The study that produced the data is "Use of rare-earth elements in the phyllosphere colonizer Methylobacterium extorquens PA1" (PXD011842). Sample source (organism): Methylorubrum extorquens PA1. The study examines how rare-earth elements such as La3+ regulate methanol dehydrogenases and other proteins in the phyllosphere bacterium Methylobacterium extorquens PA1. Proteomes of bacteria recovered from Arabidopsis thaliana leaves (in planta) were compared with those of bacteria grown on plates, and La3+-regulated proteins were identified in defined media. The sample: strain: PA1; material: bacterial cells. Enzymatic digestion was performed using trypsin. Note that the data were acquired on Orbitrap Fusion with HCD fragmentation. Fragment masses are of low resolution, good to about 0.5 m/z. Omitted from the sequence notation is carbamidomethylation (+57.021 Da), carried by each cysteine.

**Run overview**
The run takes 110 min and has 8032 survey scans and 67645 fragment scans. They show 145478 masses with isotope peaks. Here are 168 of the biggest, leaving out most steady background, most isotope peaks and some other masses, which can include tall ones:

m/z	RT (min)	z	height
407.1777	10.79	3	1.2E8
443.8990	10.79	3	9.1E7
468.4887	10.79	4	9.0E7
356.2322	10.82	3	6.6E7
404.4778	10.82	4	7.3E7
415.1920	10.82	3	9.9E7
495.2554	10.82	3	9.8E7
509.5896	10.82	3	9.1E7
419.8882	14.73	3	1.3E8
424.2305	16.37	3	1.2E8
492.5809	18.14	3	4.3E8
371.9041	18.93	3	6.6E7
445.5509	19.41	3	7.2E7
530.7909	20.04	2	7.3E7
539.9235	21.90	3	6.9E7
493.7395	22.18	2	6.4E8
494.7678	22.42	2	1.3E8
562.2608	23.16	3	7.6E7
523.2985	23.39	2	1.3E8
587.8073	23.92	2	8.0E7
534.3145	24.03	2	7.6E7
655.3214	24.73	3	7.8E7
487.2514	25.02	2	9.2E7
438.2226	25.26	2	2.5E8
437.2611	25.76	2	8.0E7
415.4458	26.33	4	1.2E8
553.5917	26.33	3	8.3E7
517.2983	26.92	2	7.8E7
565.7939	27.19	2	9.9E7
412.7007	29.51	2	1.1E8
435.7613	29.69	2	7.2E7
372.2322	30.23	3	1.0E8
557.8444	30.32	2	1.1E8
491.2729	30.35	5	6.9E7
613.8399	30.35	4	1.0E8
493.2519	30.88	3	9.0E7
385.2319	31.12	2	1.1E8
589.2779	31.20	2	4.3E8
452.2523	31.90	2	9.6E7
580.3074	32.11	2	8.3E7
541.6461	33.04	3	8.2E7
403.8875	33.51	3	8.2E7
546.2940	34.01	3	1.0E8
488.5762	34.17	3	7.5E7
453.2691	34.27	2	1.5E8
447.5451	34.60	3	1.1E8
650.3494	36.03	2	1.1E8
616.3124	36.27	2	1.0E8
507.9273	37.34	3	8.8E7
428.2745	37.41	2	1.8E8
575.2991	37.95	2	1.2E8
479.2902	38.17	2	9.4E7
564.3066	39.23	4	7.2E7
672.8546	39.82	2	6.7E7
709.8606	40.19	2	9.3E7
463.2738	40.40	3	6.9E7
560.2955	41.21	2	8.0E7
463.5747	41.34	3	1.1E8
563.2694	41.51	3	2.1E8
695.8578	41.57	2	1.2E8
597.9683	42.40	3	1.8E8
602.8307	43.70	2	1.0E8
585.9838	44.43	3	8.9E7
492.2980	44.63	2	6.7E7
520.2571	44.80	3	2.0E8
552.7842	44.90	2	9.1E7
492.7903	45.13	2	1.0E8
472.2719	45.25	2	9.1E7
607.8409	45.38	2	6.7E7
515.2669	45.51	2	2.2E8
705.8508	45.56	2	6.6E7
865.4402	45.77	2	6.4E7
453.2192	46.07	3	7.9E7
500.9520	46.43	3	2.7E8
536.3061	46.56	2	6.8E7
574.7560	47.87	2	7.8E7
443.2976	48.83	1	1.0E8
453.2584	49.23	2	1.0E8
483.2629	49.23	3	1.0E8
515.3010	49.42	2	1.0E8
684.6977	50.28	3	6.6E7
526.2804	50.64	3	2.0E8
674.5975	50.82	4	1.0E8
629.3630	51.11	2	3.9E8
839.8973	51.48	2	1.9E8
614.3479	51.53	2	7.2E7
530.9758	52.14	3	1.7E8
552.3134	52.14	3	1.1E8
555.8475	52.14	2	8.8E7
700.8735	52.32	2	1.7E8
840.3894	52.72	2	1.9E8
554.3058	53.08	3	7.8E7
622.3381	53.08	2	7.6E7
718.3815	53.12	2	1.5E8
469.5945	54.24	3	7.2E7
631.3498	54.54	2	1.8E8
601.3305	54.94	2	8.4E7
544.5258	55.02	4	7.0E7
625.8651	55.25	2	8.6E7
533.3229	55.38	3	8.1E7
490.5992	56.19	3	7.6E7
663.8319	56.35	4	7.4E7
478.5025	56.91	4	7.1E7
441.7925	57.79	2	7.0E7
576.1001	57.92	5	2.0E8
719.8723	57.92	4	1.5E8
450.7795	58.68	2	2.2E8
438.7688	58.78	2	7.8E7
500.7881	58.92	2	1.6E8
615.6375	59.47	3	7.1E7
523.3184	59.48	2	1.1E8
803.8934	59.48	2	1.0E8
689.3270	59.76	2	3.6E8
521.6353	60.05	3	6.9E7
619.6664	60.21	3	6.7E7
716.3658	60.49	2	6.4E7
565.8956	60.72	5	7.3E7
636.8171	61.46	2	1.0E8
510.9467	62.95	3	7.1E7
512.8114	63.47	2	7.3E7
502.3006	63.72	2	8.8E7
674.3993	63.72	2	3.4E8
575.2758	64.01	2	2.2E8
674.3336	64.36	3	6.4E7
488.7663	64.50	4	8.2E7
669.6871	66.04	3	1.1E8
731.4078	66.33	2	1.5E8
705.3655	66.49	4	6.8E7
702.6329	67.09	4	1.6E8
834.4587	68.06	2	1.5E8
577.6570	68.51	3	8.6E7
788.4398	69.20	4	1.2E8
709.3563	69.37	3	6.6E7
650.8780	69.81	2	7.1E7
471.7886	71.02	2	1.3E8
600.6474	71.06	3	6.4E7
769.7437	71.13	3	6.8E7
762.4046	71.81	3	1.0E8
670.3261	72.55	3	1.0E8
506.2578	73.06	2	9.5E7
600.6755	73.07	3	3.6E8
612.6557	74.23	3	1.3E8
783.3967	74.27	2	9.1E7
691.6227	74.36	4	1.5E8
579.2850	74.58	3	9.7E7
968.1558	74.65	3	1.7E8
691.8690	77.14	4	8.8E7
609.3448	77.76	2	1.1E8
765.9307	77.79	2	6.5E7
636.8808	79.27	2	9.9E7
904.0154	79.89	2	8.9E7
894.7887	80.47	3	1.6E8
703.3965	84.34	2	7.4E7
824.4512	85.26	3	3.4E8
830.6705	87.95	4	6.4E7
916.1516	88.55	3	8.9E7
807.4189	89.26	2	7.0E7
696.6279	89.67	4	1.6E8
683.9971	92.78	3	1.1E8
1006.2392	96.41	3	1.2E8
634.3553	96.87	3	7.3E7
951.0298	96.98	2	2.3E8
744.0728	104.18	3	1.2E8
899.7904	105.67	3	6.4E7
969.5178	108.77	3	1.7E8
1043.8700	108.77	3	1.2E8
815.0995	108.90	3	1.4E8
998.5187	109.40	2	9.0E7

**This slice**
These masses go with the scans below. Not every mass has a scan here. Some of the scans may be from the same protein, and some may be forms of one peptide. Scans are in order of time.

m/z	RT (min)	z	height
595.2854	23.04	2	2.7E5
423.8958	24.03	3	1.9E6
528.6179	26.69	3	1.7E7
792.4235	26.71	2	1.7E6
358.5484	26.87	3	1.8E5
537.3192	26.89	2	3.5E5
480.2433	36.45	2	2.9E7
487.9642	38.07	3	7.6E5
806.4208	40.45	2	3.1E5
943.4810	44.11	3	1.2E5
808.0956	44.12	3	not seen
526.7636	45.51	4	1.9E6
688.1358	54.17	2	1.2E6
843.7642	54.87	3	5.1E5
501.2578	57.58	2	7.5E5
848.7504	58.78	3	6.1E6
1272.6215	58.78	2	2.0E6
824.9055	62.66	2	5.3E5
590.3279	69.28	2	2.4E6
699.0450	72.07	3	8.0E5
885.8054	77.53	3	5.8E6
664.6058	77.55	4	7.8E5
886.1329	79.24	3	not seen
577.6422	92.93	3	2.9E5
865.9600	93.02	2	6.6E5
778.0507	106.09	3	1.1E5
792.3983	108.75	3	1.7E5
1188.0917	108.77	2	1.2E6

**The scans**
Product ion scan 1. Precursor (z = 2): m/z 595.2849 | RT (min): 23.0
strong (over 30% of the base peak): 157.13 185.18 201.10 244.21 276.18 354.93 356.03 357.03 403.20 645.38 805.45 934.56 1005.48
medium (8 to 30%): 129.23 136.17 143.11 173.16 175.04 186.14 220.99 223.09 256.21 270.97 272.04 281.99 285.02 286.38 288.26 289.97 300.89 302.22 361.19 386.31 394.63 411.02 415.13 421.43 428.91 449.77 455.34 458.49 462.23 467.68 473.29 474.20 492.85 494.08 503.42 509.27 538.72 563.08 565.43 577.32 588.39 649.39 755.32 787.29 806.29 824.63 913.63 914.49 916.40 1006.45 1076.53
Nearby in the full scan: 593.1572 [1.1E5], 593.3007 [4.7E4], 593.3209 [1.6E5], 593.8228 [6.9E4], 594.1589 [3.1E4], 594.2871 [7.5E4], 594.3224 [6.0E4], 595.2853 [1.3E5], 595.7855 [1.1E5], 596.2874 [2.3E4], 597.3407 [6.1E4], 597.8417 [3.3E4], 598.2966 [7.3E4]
Peptide matches:
1) IAAECGDGQIR, firm
Peak annotations: {"a2": 157.13, "y1": 175.04, "b2": 185.18, "b3": 256.21, "y2": 288.26, "y7^2": 403.20, "y4-18": 455.34, "y4": 473.29, "y9^2": 503.42, "y5": 588.39, "y6": 645.38, "y7": 805.45, "y7 iso1": 806.29, "y8-18": 916.40, "y8": 934.56, "y9": 1005.48, "y9 iso1": 1006.45, "y10": 1076.53}

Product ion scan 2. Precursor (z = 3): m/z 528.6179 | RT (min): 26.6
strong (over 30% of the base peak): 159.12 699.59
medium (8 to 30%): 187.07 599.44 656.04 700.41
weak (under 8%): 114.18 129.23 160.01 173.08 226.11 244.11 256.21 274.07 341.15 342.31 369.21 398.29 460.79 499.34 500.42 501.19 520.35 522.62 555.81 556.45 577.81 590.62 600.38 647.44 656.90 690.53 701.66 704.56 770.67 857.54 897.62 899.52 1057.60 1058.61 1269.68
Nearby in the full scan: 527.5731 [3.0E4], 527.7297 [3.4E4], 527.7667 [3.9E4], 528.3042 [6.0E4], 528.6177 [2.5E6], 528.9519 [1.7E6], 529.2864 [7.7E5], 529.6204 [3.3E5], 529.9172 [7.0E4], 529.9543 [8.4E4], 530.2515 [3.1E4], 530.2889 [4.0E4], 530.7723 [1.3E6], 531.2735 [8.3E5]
Peptide matches:
1) SVSLSGRPTAETGPPK, firm
Peak annotations: {"a2": 159.12, "b2": 187.07, "b3-18": 256.21, "b3": 274.07, "y3": 341.15, "y4": 398.29, "y5": 499.34, "y5 iso1": 500.42, "p-18^3": 522.62, "y11^2": 555.81, "y12^2": 599.44, "y13^2": 656.04, "y14-18^2": 690.53, "y14^2 or y7": 699.59, "y9": 897.62}

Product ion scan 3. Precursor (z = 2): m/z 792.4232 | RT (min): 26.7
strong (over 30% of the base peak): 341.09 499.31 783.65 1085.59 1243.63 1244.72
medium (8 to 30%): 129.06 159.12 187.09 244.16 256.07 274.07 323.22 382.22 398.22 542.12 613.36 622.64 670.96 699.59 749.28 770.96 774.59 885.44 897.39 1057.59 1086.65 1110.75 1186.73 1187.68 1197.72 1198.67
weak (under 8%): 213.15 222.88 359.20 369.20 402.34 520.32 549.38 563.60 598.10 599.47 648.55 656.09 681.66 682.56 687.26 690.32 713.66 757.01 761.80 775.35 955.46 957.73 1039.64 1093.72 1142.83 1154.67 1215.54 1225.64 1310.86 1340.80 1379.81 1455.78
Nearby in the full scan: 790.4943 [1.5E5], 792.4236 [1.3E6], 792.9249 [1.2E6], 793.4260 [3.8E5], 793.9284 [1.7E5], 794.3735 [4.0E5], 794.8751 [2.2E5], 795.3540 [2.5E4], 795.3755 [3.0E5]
Same neutral mass as scan 2, in a different charge state and at about the same time. The peaks in common include scan 2's b2, b3, y3, y4, y5, y9, y12^2 and y13^2.
Peptide matches:
1) SVSLSGRPTAETGPPK, firm
Peak annotations: {"y1-18": 129.06, "a2": 159.12, "b2": 187.09, "y2": 244.16, "b3-18": 256.07, "b3": 274.07, "y3-18": 323.22, "y3": 341.09, "a4": 359.20, "b4-18": 369.20, "y4": 398.22, "y5": 499.31, "y12^2": 599.47, "b13^2": 622.64, "y13^2": 656.09, "b14^2": 670.96, "b7": 687.26, "y14^2 or y7": 699.59, "y15^2": 749.28, "p-18^2": 783.65, "b9": 885.44, "y9": 897.39, "a11": 1057.59, "b11": 1085.59, "b11 iso1": 1086.65, "y11": 1110.75, "b12": 1186.73, "b12 iso1": 1187.68, "y12": 1197.72, "y12 iso1": 1198.67, "a13": 1215.54, "b13-18": 1225.64, "b13": 1243.63, "b13 iso1": 1244.72, "y13": 1310.86, "b14": 1340.80, "y14-18": 1379.81}

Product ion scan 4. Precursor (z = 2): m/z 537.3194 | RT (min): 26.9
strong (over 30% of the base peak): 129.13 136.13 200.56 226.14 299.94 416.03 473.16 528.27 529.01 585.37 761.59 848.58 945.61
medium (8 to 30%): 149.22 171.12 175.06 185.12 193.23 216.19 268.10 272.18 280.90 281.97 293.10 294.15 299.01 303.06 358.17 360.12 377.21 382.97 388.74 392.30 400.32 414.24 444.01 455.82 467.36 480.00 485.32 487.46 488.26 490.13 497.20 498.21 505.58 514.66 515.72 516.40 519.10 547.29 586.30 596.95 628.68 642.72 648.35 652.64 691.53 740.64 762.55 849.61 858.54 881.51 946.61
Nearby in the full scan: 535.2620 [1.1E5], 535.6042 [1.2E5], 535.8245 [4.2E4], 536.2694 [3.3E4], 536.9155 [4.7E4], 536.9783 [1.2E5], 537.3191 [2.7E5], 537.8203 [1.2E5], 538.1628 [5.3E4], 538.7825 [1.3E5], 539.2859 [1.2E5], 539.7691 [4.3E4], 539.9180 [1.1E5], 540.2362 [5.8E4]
Peptide matches:
1) KPSLSALTTR, firm
Peak annotations: {"y1": 175.06, "b2": 226.14, "y3": 377.21, "y4": 490.13, "p-18^2": 528.27, "y6": 648.35, "y7": 761.59, "y7 iso1": 762.55, "y8": 848.58, "y8 iso1": 849.61, "b9-18": 881.51, "y9": 945.61, "y9 iso1": 946.61}

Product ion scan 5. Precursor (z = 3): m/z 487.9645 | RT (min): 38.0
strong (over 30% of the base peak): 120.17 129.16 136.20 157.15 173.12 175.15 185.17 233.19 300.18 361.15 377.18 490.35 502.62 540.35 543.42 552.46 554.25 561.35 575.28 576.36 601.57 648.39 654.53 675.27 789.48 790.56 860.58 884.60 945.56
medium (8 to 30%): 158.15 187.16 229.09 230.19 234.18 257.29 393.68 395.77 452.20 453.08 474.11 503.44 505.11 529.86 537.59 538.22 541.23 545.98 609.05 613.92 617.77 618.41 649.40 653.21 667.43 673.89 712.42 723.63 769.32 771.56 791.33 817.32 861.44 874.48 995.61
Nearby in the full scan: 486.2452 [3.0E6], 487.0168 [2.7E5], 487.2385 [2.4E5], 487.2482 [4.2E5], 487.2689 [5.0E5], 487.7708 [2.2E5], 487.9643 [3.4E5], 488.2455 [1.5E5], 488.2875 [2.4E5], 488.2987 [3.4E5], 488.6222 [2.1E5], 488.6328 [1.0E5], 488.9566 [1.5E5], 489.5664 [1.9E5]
Compared with scan 4, this peptide measures about 388.25 Da heavier. The peaks in common include scan 4's y1, y3, y4, y6 and y9.
Peptide matches:
1) FLKKPSLSALTTR, firm
Peak annotations: {"F immonium": 120.17, "y1-18": 157.15, "y1": 175.15, "a2": 233.19, "y3": 377.18, "y4": 490.35, "y10^2": 537.59, "b10^2": 543.42, "y5": 561.35, "y11^2": 601.57, "y6": 648.39, "y6 iso1": 649.40, "y9": 945.56}

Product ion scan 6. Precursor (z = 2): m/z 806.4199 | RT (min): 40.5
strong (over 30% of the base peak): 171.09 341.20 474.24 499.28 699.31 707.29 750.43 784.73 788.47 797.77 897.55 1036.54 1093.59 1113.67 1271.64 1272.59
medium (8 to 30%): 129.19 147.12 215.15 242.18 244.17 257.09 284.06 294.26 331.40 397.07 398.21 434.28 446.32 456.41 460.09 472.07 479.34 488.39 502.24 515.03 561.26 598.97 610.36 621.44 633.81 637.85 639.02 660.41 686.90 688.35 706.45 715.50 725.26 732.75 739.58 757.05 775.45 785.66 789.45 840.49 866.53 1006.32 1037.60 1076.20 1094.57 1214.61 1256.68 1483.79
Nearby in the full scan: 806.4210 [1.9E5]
Compared with scan 2, the neutral mass is about 27.99 Da heavier. Shared peaks include scan 2's y3, y4, y5 and y9. Moved by the same mass: that scan's b2 to 215.15.
Peptide matches:
1) (+27.99)-SVSLSGRPTAETGPPK, good
Peak annotations: {"y1-18": 129.19, "y1": 147.12, "b2": 215.15, "y2": 244.17, "b3-18": 284.06, "y3": 341.20, "y4": 398.21, "a5": 474.24, "y5": 499.28, "b5": 502.24, "y6-18": 610.36, "y7": 699.31, "b7": 715.50, "p-18^2": 797.77, "y9": 897.55, "y10-17": 1036.54, "y10-17 iso1": 1037.60, "y11-17": 1093.59, "y11-17 iso1": 1094.57, "b11": 1113.67, "b12": 1214.61, "b13": 1271.64, "b13 iso1": 1272.59}

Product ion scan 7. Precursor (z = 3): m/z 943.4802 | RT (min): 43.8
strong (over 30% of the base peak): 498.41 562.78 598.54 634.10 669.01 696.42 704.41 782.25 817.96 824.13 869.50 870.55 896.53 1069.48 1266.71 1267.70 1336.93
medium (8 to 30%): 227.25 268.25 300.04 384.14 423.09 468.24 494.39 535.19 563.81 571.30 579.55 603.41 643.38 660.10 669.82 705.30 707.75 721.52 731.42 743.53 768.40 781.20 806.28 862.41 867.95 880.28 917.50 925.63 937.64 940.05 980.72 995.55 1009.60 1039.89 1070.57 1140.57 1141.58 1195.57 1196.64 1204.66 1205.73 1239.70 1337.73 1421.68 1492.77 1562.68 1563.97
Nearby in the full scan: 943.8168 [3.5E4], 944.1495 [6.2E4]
Peptide matches:
1) RIAEPEAEVEAAPEPVAAEPEPAAEKK, firm
Peak annotations: {"b9^2": 498.41, "b10^2": 562.78, "b11^2": 598.54, "b12^2": 634.10, "y6": 643.38, "y13-18^2": 660.10, "y13^2": 669.01, "b6": 696.42, "y15^2": 782.25, "y8": 869.50, "y8 iso1": 870.55, "b8": 896.53, "y18^2": 917.50, "p-18^3": 937.64, "b19^2": 980.72, "b9": 995.55, "y10": 1069.48, "y10 iso1": 1070.57, "y11": 1140.57, "y11 iso1": 1141.58, "b11": 1195.57, "b11 iso1": 1196.64, "y12": 1239.70, "b12": 1266.71, "b12 iso1": 1267.70, "y26^2": 1336.93, "b14": 1492.77}

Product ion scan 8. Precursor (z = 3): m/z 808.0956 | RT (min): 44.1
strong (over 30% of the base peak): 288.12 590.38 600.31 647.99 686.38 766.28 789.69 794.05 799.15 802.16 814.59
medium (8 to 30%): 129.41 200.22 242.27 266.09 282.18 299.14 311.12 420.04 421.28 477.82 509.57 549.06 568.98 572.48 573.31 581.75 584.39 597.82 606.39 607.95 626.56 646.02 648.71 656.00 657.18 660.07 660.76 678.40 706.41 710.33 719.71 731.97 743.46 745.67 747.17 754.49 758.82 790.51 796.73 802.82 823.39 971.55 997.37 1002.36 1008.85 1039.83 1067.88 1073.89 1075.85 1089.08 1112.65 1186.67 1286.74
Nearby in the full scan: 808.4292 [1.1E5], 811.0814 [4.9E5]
Peptide matches:
1) (+43.01)-SVSLSGRPTAETGPPKATPQEIR, speculative
Peak annotations: {"y2": 288.12, "b3-18": 299.14, "y10^2": 568.98, "y11^2": 597.82, "b12-18^2": 606.39, "y12^2": 647.99, "y21^3 or b15-18^2": 731.97, "y6": 743.46, "y15-18^2": 789.69, "p-18^3": 802.16, "y7": 814.59, "y19^2": 997.37, "y9": 1039.83, "b13": 1286.74}

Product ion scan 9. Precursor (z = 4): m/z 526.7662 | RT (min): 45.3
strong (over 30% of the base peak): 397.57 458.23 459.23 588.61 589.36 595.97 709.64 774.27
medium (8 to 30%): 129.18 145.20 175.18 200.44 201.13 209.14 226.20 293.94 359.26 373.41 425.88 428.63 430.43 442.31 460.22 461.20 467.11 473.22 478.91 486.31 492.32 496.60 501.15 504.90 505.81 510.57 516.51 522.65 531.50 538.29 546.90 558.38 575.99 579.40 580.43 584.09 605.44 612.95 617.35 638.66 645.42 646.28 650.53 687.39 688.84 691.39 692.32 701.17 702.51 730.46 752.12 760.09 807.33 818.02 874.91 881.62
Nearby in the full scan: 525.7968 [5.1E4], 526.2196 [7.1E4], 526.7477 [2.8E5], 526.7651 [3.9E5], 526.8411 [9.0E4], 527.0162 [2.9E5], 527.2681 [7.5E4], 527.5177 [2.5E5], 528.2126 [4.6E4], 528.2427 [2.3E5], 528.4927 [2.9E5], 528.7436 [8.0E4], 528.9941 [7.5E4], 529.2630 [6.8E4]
Peptide matches: unidentified

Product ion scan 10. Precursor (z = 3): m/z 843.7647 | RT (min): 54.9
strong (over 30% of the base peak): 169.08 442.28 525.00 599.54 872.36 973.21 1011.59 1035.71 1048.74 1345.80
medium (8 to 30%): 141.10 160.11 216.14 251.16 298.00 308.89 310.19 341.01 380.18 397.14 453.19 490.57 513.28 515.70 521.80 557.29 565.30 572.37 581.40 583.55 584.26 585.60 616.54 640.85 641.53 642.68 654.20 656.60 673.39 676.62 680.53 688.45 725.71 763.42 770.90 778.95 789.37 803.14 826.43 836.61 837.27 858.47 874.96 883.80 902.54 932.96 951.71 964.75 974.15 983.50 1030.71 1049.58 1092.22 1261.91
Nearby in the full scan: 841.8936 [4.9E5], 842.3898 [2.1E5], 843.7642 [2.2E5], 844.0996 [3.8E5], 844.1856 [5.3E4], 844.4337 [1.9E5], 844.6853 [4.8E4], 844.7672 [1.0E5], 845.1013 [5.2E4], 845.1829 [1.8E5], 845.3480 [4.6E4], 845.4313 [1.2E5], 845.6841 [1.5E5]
Peptide matches:
1) MTGGLAAGQAPASAPAEPTGPDAIHIK, good
Peak annotations: {"b5-18": 442.28, "b6-18": 513.28, "y10^2": 525.00, "b13^2": 557.29, "y5": 581.40, "b15^2": 641.53, "y13^2": 673.39, "y16-18^2": 778.95, "y17^2": 836.61, "b10": 858.47, "y18^2": 872.36, "y9": 951.71, "y20^2": 964.75, "y22^2": 1035.71, "y10": 1048.74, "y10 iso1": 1049.58, "y23^2": 1092.22, "y13": 1345.80}

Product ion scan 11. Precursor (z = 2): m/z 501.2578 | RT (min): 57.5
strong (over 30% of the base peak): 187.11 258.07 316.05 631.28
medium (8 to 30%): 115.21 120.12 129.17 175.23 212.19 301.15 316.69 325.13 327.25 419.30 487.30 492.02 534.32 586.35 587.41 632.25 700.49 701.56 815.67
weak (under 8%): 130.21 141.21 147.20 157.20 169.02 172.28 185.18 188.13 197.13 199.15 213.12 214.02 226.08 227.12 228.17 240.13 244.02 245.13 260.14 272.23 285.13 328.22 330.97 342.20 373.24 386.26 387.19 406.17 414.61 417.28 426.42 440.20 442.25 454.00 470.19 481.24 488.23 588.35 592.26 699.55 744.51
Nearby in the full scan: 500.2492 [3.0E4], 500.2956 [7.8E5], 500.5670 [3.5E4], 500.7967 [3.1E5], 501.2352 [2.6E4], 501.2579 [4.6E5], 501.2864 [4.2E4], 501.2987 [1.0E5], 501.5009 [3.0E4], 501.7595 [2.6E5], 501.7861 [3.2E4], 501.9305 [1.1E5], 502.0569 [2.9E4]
Peptide matches:
1) EGALPDLMR, firm
Peak annotations: {"y1-18": 157.20, "b2-18": 169.02, "y1": 175.23, "b2": 187.11, "b3-18": 240.13, "b3": 258.07, "y5^2": 316.05, "y3": 419.30, "y4": 534.32, "y5": 631.28, "y5 iso1": 632.25, "y6": 744.51, "y7": 815.67}

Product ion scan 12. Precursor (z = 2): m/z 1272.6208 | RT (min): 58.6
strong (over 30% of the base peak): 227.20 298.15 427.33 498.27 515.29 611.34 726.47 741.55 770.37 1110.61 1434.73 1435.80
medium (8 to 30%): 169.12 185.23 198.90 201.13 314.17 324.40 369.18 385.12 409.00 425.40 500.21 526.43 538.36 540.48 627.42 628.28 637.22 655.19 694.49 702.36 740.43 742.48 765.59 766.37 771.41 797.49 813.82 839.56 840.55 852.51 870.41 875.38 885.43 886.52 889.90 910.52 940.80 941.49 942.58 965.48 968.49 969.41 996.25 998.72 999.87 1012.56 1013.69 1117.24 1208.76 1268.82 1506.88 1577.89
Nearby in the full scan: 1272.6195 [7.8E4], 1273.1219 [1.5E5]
Peptide matches:
1) IAEPEAEVEAAPEPVAAEPEPAAEK, firm
Peak annotations: {"b2": 185.23, "b3": 314.17, "y5-17": 498.27, "y5": 515.29, "b6": 611.34, "y6-17": 627.42, "y6-17 iso1": 628.28, "b7": 740.43, "y7": 741.55, "y7 iso1": 742.48, "b8": 839.56, "y8-18": 852.51, "y8": 870.41, "y9": 941.49, "b9": 968.49, "b9 iso1": 969.41, "y10": 1012.56, "b11": 1110.61, "y12": 1208.76, "y14": 1434.73, "y14 iso1": 1435.80}

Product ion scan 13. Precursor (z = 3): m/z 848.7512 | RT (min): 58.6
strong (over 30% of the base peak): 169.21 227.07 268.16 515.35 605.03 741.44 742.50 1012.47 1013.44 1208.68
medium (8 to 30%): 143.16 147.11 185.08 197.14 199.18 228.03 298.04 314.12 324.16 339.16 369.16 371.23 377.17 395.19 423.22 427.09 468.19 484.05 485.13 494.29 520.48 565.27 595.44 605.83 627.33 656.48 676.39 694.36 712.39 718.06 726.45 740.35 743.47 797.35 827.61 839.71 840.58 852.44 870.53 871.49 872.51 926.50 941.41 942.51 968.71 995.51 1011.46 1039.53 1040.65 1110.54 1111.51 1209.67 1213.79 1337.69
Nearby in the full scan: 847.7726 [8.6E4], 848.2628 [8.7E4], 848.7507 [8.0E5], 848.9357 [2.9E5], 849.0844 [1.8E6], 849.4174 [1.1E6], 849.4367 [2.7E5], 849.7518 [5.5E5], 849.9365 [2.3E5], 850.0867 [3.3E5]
Same neutral mass as scan 12, in a different charge state and at about the same time. Recurring here: scan 12's b7, b11, y5, y7, y8, y9, y10 and y12.
Peptide matches:
1) IAEPEAEVEAAPEPVAAEPEPAAEK, firm
Peak annotations: {"y1": 147.11, "b2": 185.08, "b3": 314.12, "y5": 515.35, "b12-18^2": 595.44, "y12^2": 605.03, "y6-17": 627.33, "a7": 712.39, "y14^2": 718.06, "b7": 740.35, "y7": 741.44, "y7 iso1": 742.50, "y8-18": 852.44, "y8": 870.53, "y8 iso1": 871.49, "y9": 941.41, "y10-17": 995.51, "a10": 1011.46, "y10": 1012.47, "y10 iso1": 1013.44, "b10": 1039.53, "b10 iso1": 1040.65, "b11": 1110.54, "y12": 1208.68, "y12 iso1": 1209.67, "y13": 1337.69}

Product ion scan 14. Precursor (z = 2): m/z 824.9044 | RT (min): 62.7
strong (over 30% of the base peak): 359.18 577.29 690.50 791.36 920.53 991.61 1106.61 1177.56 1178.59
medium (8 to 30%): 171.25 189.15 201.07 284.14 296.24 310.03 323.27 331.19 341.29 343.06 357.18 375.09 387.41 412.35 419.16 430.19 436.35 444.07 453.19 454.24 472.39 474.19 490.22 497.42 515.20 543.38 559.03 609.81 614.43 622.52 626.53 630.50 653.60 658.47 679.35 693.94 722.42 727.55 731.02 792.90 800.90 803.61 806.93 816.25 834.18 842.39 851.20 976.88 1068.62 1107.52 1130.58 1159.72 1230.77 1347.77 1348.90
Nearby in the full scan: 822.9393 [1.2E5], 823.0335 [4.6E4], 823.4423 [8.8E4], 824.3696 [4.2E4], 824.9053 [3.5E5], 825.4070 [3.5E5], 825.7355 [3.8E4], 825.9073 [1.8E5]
Peptide matches:
1) TSLGLADAETLSDEAR, firm
Peak annotations: {"b2-18": 171.25, "b2": 189.15, "b3-18": 284.14, "a4": 331.19, "b4-18": 341.29, "y3-18": 357.18, "b4": 359.18, "y3": 375.09, "b5": 472.39, "y4": 490.22, "b6": 543.38, "y5": 577.29, "a7": 630.50, "b7": 658.47, "y6": 690.50, "y14^2": 731.02, "y7": 791.36, "p-18^2": 816.25, "y8": 920.53, "y9": 991.61, "y10": 1106.61, "y10 iso1": 1107.52, "b12": 1159.72, "y11": 1177.56, "y11 iso1": 1178.59, "y13": 1347.77}

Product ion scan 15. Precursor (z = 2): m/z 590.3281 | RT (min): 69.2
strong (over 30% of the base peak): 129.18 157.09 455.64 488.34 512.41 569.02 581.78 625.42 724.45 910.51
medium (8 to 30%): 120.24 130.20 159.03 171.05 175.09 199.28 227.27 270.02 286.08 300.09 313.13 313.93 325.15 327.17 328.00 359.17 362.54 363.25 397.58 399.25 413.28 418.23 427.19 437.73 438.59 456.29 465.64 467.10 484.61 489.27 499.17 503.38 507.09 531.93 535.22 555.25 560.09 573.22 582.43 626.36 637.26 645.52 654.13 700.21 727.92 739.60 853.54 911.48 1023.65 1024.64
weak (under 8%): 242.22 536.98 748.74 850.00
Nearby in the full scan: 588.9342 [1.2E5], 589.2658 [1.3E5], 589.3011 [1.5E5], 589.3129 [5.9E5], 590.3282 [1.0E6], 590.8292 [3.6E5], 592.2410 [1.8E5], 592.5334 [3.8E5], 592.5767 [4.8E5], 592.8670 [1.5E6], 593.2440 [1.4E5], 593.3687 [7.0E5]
Peptide matches:
1) (+43.01)-LLGEVHEAIR, good
Peak annotations: {"a1": 129.18, "b1": 157.09, "y1": 175.09, "a2": 242.22, "b3": 327.17, "y3": 359.17, "y8^2": 455.64, "b4": 456.29, "y4": 488.34, "y4 iso1": 489.27, "y9^2": 512.41, "b5": 555.25, "p-18^2": 581.78, "y5": 625.42, "y5 iso1": 626.36, "y6": 724.45, "y7": 853.54, "y8": 910.51, "y8 iso1": 911.48, "y9": 1023.65, "y9 iso1": 1024.64}

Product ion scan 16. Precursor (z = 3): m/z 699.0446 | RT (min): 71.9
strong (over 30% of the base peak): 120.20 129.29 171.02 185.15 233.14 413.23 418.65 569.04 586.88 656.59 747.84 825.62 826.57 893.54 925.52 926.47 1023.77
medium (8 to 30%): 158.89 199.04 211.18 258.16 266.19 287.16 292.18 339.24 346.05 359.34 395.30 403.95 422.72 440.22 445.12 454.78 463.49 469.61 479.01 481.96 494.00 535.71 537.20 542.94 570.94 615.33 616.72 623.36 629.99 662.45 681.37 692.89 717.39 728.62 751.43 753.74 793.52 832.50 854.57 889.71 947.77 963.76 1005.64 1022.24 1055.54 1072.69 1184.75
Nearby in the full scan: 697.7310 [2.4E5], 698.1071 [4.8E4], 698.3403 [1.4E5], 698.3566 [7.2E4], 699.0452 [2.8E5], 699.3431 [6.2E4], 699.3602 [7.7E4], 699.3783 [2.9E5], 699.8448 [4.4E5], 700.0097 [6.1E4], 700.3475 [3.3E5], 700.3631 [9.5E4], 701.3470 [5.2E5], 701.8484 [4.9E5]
Peptide matches:
1) TRAPDDPTAFPTPLVLAGAGK, firm
Peak annotations: {"F immonium": 120.20, "b2": 258.16, "b9^2": 463.49, "b10^2": 537.20, "y7": 615.33, "b6": 656.59, "y8": 728.62, "y9": 825.62, "y9 iso1": 826.57, "b8": 854.57, "b9": 925.52, "y11": 1023.77, "b10": 1072.69}

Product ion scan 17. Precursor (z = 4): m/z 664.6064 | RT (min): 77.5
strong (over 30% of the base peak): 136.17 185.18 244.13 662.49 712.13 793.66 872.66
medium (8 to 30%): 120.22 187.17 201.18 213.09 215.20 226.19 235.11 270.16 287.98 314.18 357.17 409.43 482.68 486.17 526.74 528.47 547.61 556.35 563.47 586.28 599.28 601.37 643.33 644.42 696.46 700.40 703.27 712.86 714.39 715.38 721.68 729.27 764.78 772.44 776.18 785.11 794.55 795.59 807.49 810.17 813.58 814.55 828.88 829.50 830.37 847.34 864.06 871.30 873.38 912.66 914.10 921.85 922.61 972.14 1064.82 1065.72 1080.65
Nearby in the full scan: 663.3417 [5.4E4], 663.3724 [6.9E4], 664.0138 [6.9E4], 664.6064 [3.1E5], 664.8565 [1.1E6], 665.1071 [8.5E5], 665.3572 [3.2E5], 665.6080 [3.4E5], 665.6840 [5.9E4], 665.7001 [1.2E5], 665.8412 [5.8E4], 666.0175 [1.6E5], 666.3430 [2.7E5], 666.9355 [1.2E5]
Peptide matches:
1) LVTLTADVVSAYVSNNHVQSAELPK, firm
Peak annotations: {"Y immonium": 136.17, "a2": 185.18, "b2": 213.09, "y2": 244.13, "b3": 314.18, "y3": 357.17, "y4": 486.17, "b6": 599.28, "y12^2": 662.49, "y13^2": 712.13, "b7": 714.39, "b7 iso1": 715.38, "y7": 772.44, "y14^2": 793.66, "y15^2": 828.88, "y8": 871.30, "y16^2": 872.66, "y17^2": 921.85, "y20^2": 1064.82}

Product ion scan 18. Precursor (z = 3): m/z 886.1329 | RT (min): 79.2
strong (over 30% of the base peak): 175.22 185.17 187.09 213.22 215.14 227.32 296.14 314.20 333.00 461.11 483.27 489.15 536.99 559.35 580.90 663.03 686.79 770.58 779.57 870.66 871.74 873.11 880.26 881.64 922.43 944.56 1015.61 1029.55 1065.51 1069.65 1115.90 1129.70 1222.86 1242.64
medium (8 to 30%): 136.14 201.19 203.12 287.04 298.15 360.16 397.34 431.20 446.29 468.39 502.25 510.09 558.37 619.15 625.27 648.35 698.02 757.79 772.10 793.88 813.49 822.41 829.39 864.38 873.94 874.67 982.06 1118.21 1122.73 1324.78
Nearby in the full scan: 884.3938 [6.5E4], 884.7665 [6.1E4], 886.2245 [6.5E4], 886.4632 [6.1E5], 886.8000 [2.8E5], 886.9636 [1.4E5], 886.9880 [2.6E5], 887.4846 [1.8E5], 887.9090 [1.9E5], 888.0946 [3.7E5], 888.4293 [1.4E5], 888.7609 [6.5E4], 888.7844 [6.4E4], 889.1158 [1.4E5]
Relative to scan 17, the neutral mass is about 0.98 Da heavier. Shared peaks include that scan's b2, b3, y14^2 and y16^2.
Peptide matches:
1) LVTLTADVVSAYVSN(+0.98)NHVQSAELPK, fair
2) LVTLTADVVSAYVSNN(+0.98)HVQSAELPK, speculative
Peak annotations, taking the likeliest candidate: {"Y immonium": 136.14, "a2": 185.17, "b2": 213.22, "b3": 314.20, "y4-18": 468.39, "y12^2": 663.03, "y19^3": 686.79, "y14^2": 793.88, "b8": 813.49, "y15^2": 829.39, "y16^2": 873.11, "p-18^3": 880.26, "y17^2": 922.43, "y19^2": 1029.55, "y20^2": 1065.51, "y21^2": 1115.90, "y10": 1122.73, "y23^2": 1222.86, "y12": 1324.78}

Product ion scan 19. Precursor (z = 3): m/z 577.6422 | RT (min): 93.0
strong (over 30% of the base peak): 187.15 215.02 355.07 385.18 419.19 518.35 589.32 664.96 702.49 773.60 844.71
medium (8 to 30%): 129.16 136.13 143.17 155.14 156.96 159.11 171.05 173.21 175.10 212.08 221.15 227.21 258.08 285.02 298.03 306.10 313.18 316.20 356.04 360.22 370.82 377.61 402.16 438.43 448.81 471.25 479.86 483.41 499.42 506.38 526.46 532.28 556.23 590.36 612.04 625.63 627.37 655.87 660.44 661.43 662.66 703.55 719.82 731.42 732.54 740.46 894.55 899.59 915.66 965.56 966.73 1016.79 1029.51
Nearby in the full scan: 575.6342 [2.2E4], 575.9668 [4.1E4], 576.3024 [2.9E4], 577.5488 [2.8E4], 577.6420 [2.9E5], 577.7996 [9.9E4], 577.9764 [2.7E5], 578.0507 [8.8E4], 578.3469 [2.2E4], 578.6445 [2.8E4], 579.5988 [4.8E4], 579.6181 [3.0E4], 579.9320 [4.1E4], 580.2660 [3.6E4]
Peptide matches:
1) DVTSPGGTTAAALAVLMR, firm
Peak annotations: {"y1": 175.10, "a2": 187.15, "b2": 215.02, "y2": 306.10, "b3": 316.20, "b4-18": 385.18, "y3": 419.19, "b11^2": 479.86, "y4": 518.35, "y5": 589.32, "y5 iso1": 590.36, "y14^2": 664.96, "y6": 702.49, "y6 iso1": 703.55, "y7": 773.60, "y8": 844.71, "y9": 915.66, "y10": 1016.79, "b12": 1029.51}

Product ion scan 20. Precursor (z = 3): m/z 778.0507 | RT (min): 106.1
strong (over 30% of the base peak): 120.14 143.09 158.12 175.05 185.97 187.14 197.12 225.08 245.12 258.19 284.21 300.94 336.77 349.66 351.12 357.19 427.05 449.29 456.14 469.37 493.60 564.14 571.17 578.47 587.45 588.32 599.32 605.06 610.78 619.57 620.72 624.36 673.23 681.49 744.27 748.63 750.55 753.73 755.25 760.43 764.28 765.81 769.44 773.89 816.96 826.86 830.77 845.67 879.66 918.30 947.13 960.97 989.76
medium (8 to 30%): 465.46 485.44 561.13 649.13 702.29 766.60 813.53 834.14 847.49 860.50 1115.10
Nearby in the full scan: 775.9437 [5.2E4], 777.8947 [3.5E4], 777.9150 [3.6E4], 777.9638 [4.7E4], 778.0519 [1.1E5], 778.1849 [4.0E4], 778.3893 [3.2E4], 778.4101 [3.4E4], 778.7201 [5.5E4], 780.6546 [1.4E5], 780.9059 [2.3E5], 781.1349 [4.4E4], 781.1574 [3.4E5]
Peptide matches: unknown

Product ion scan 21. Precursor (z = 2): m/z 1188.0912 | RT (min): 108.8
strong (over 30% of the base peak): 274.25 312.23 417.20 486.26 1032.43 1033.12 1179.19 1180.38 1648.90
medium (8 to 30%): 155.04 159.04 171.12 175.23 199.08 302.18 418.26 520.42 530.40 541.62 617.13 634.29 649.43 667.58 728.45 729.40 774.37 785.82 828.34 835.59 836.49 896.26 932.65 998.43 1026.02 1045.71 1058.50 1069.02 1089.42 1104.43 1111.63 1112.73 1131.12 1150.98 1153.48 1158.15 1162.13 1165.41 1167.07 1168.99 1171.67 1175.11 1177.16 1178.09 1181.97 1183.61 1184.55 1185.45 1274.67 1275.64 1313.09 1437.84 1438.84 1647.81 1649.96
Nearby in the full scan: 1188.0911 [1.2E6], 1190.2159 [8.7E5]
Peptide matches:
1) TPLPGFDPIYYLYWYPDVR, firm
Peak annotations: {"W immonium": 159.04, "a2": 171.12, "y1": 175.23, "b2": 199.08, "y2": 274.25, "b3": 312.23, "y4": 486.26, "y5": 649.43, "b7": 728.45, "y7": 998.43, "y16^2": 1032.43, "y8": 1111.63, "p-18^2": 1179.19, "y9": 1274.67, "y12": 1647.81}

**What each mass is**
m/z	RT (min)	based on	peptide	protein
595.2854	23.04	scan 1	IAAECGDGQIR	Putative ferredoxin--nitrite reductase (NirA-like) (A0A2N9AJL8)
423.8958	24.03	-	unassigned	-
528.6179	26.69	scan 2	SVSLSGRPTAETGPPK	MucR family transcriptional regulator (A0A1S1P548)
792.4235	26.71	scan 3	SVSLSGRPTAETGPPK	MucR family transcriptional regulator (A0A1S1P548)
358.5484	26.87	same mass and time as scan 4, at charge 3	KPSLSALTTR	Uncharacterized protein (A0AAX3WN56)
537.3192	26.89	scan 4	KPSLSALTTR	Uncharacterized protein (A0AAX3WN56)
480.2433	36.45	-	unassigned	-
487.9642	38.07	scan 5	FLKKPSLSALTTR	Uncharacterized protein (A0AAX3WN56)
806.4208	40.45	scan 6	(+27.99)-SVSLSGRPTAETGPPK	MucR family transcriptional regulator (A0A1S1P548)
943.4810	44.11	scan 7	RIAEPEAEVEAAPEPVAAEPEPAAEKK	MucR family transcriptional regulator (A0A1S1P548)
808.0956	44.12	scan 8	(+43.01)-SVSLSGRPTAETGPPKATPQEIR (only a guess)	MucR family transcriptional regulator (A0A1S1P548), if the peptide is right
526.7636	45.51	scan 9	unassigned	-
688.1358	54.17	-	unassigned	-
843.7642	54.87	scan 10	MTGGLAAGQAPASAPAEPTGPDAIHIK	Putative ferredoxin--nitrite reductase (NirA-like) (A0A2N9AJL8)
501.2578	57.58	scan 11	EGALPDLMR	proC
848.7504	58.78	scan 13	IAEPEAEVEAAPEPVAAEPEPAAEK	MucR family transcriptional regulator (A0A1S1P548)
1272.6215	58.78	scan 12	IAEPEAEVEAAPEPVAAEPEPAAEK	MucR family transcriptional regulator (A0A1S1P548)
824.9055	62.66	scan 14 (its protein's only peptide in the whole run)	TSLGLADAETLSDEAR	Uncharacterized protein (A0A1S1PAQ3) (rests on one peptide)
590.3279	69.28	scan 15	(+43.01)-LLGEVHEAIR	MucR family transcriptional regulator (A0A1S1P548)
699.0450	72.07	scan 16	TRAPDDPTAFPTPLVLAGAGK	proC
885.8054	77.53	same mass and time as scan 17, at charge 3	LVTLTADVVSAYVSNNHVQSAELPK	MucR family transcriptional regulator (A0A1S1P548)
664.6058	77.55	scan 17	LVTLTADVVSAYVSNNHVQSAELPK	MucR family transcriptional regulator (A0A1S1P548)
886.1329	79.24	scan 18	LVTLTADVVSAYVSN(+0.98)NHVQSAELPK (site uncertain)	MucR family transcriptional regulator (A0A1S1P548)
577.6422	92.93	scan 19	DVTSPGGTTAAALAVLMR	proC
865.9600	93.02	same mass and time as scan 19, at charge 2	DVTSPGGTTAAALAVLMR	proC
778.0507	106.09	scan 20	unassigned	-
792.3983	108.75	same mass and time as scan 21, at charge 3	TPLPGFDPIYYLYWYPDVR	Uncharacterized protein (A0AAX3WN56)
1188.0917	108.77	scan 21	TPLPGFDPIYYLYWYPDVR	Uncharacterized protein (A0AAX3WN56)

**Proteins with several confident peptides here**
- Scans 1 and 10: 2 peptides of Putative ferredoxin--nitrite reductase (NirA-like) (TK0001_0820, A0A2N9AJL8, Methylorubrum extorquens). These scans cover residues 25-51 and 395-405 of its 596 residues.
- Scans 2, 3, 6, 7, 12, 13, 15, 17 and 18: 5 peptides of MucR family transcriptional regulator (BK022_13620, A0A1S1P548, Methylorubrum extorquens). These scans cover residues 13-63 and 140-166 of its 176 residues. Scan 8 may belong here too.
- Scans 4, 5 and 21: 3 peptides of Uncharacterized protein (KEC54_25970, A0AAX3WN56, Methylorubrum extorquens). These scans cover residues 7-19 and 28-46 of its 137 residues.
- Scans 11, 16 and 19: 3 peptides of Pyrroline-5-carboxylate reductase (proC, B7KZT2, Methylorubrum extorquens). These scans cover residues 2-22 and 236-262 of its 277 residues.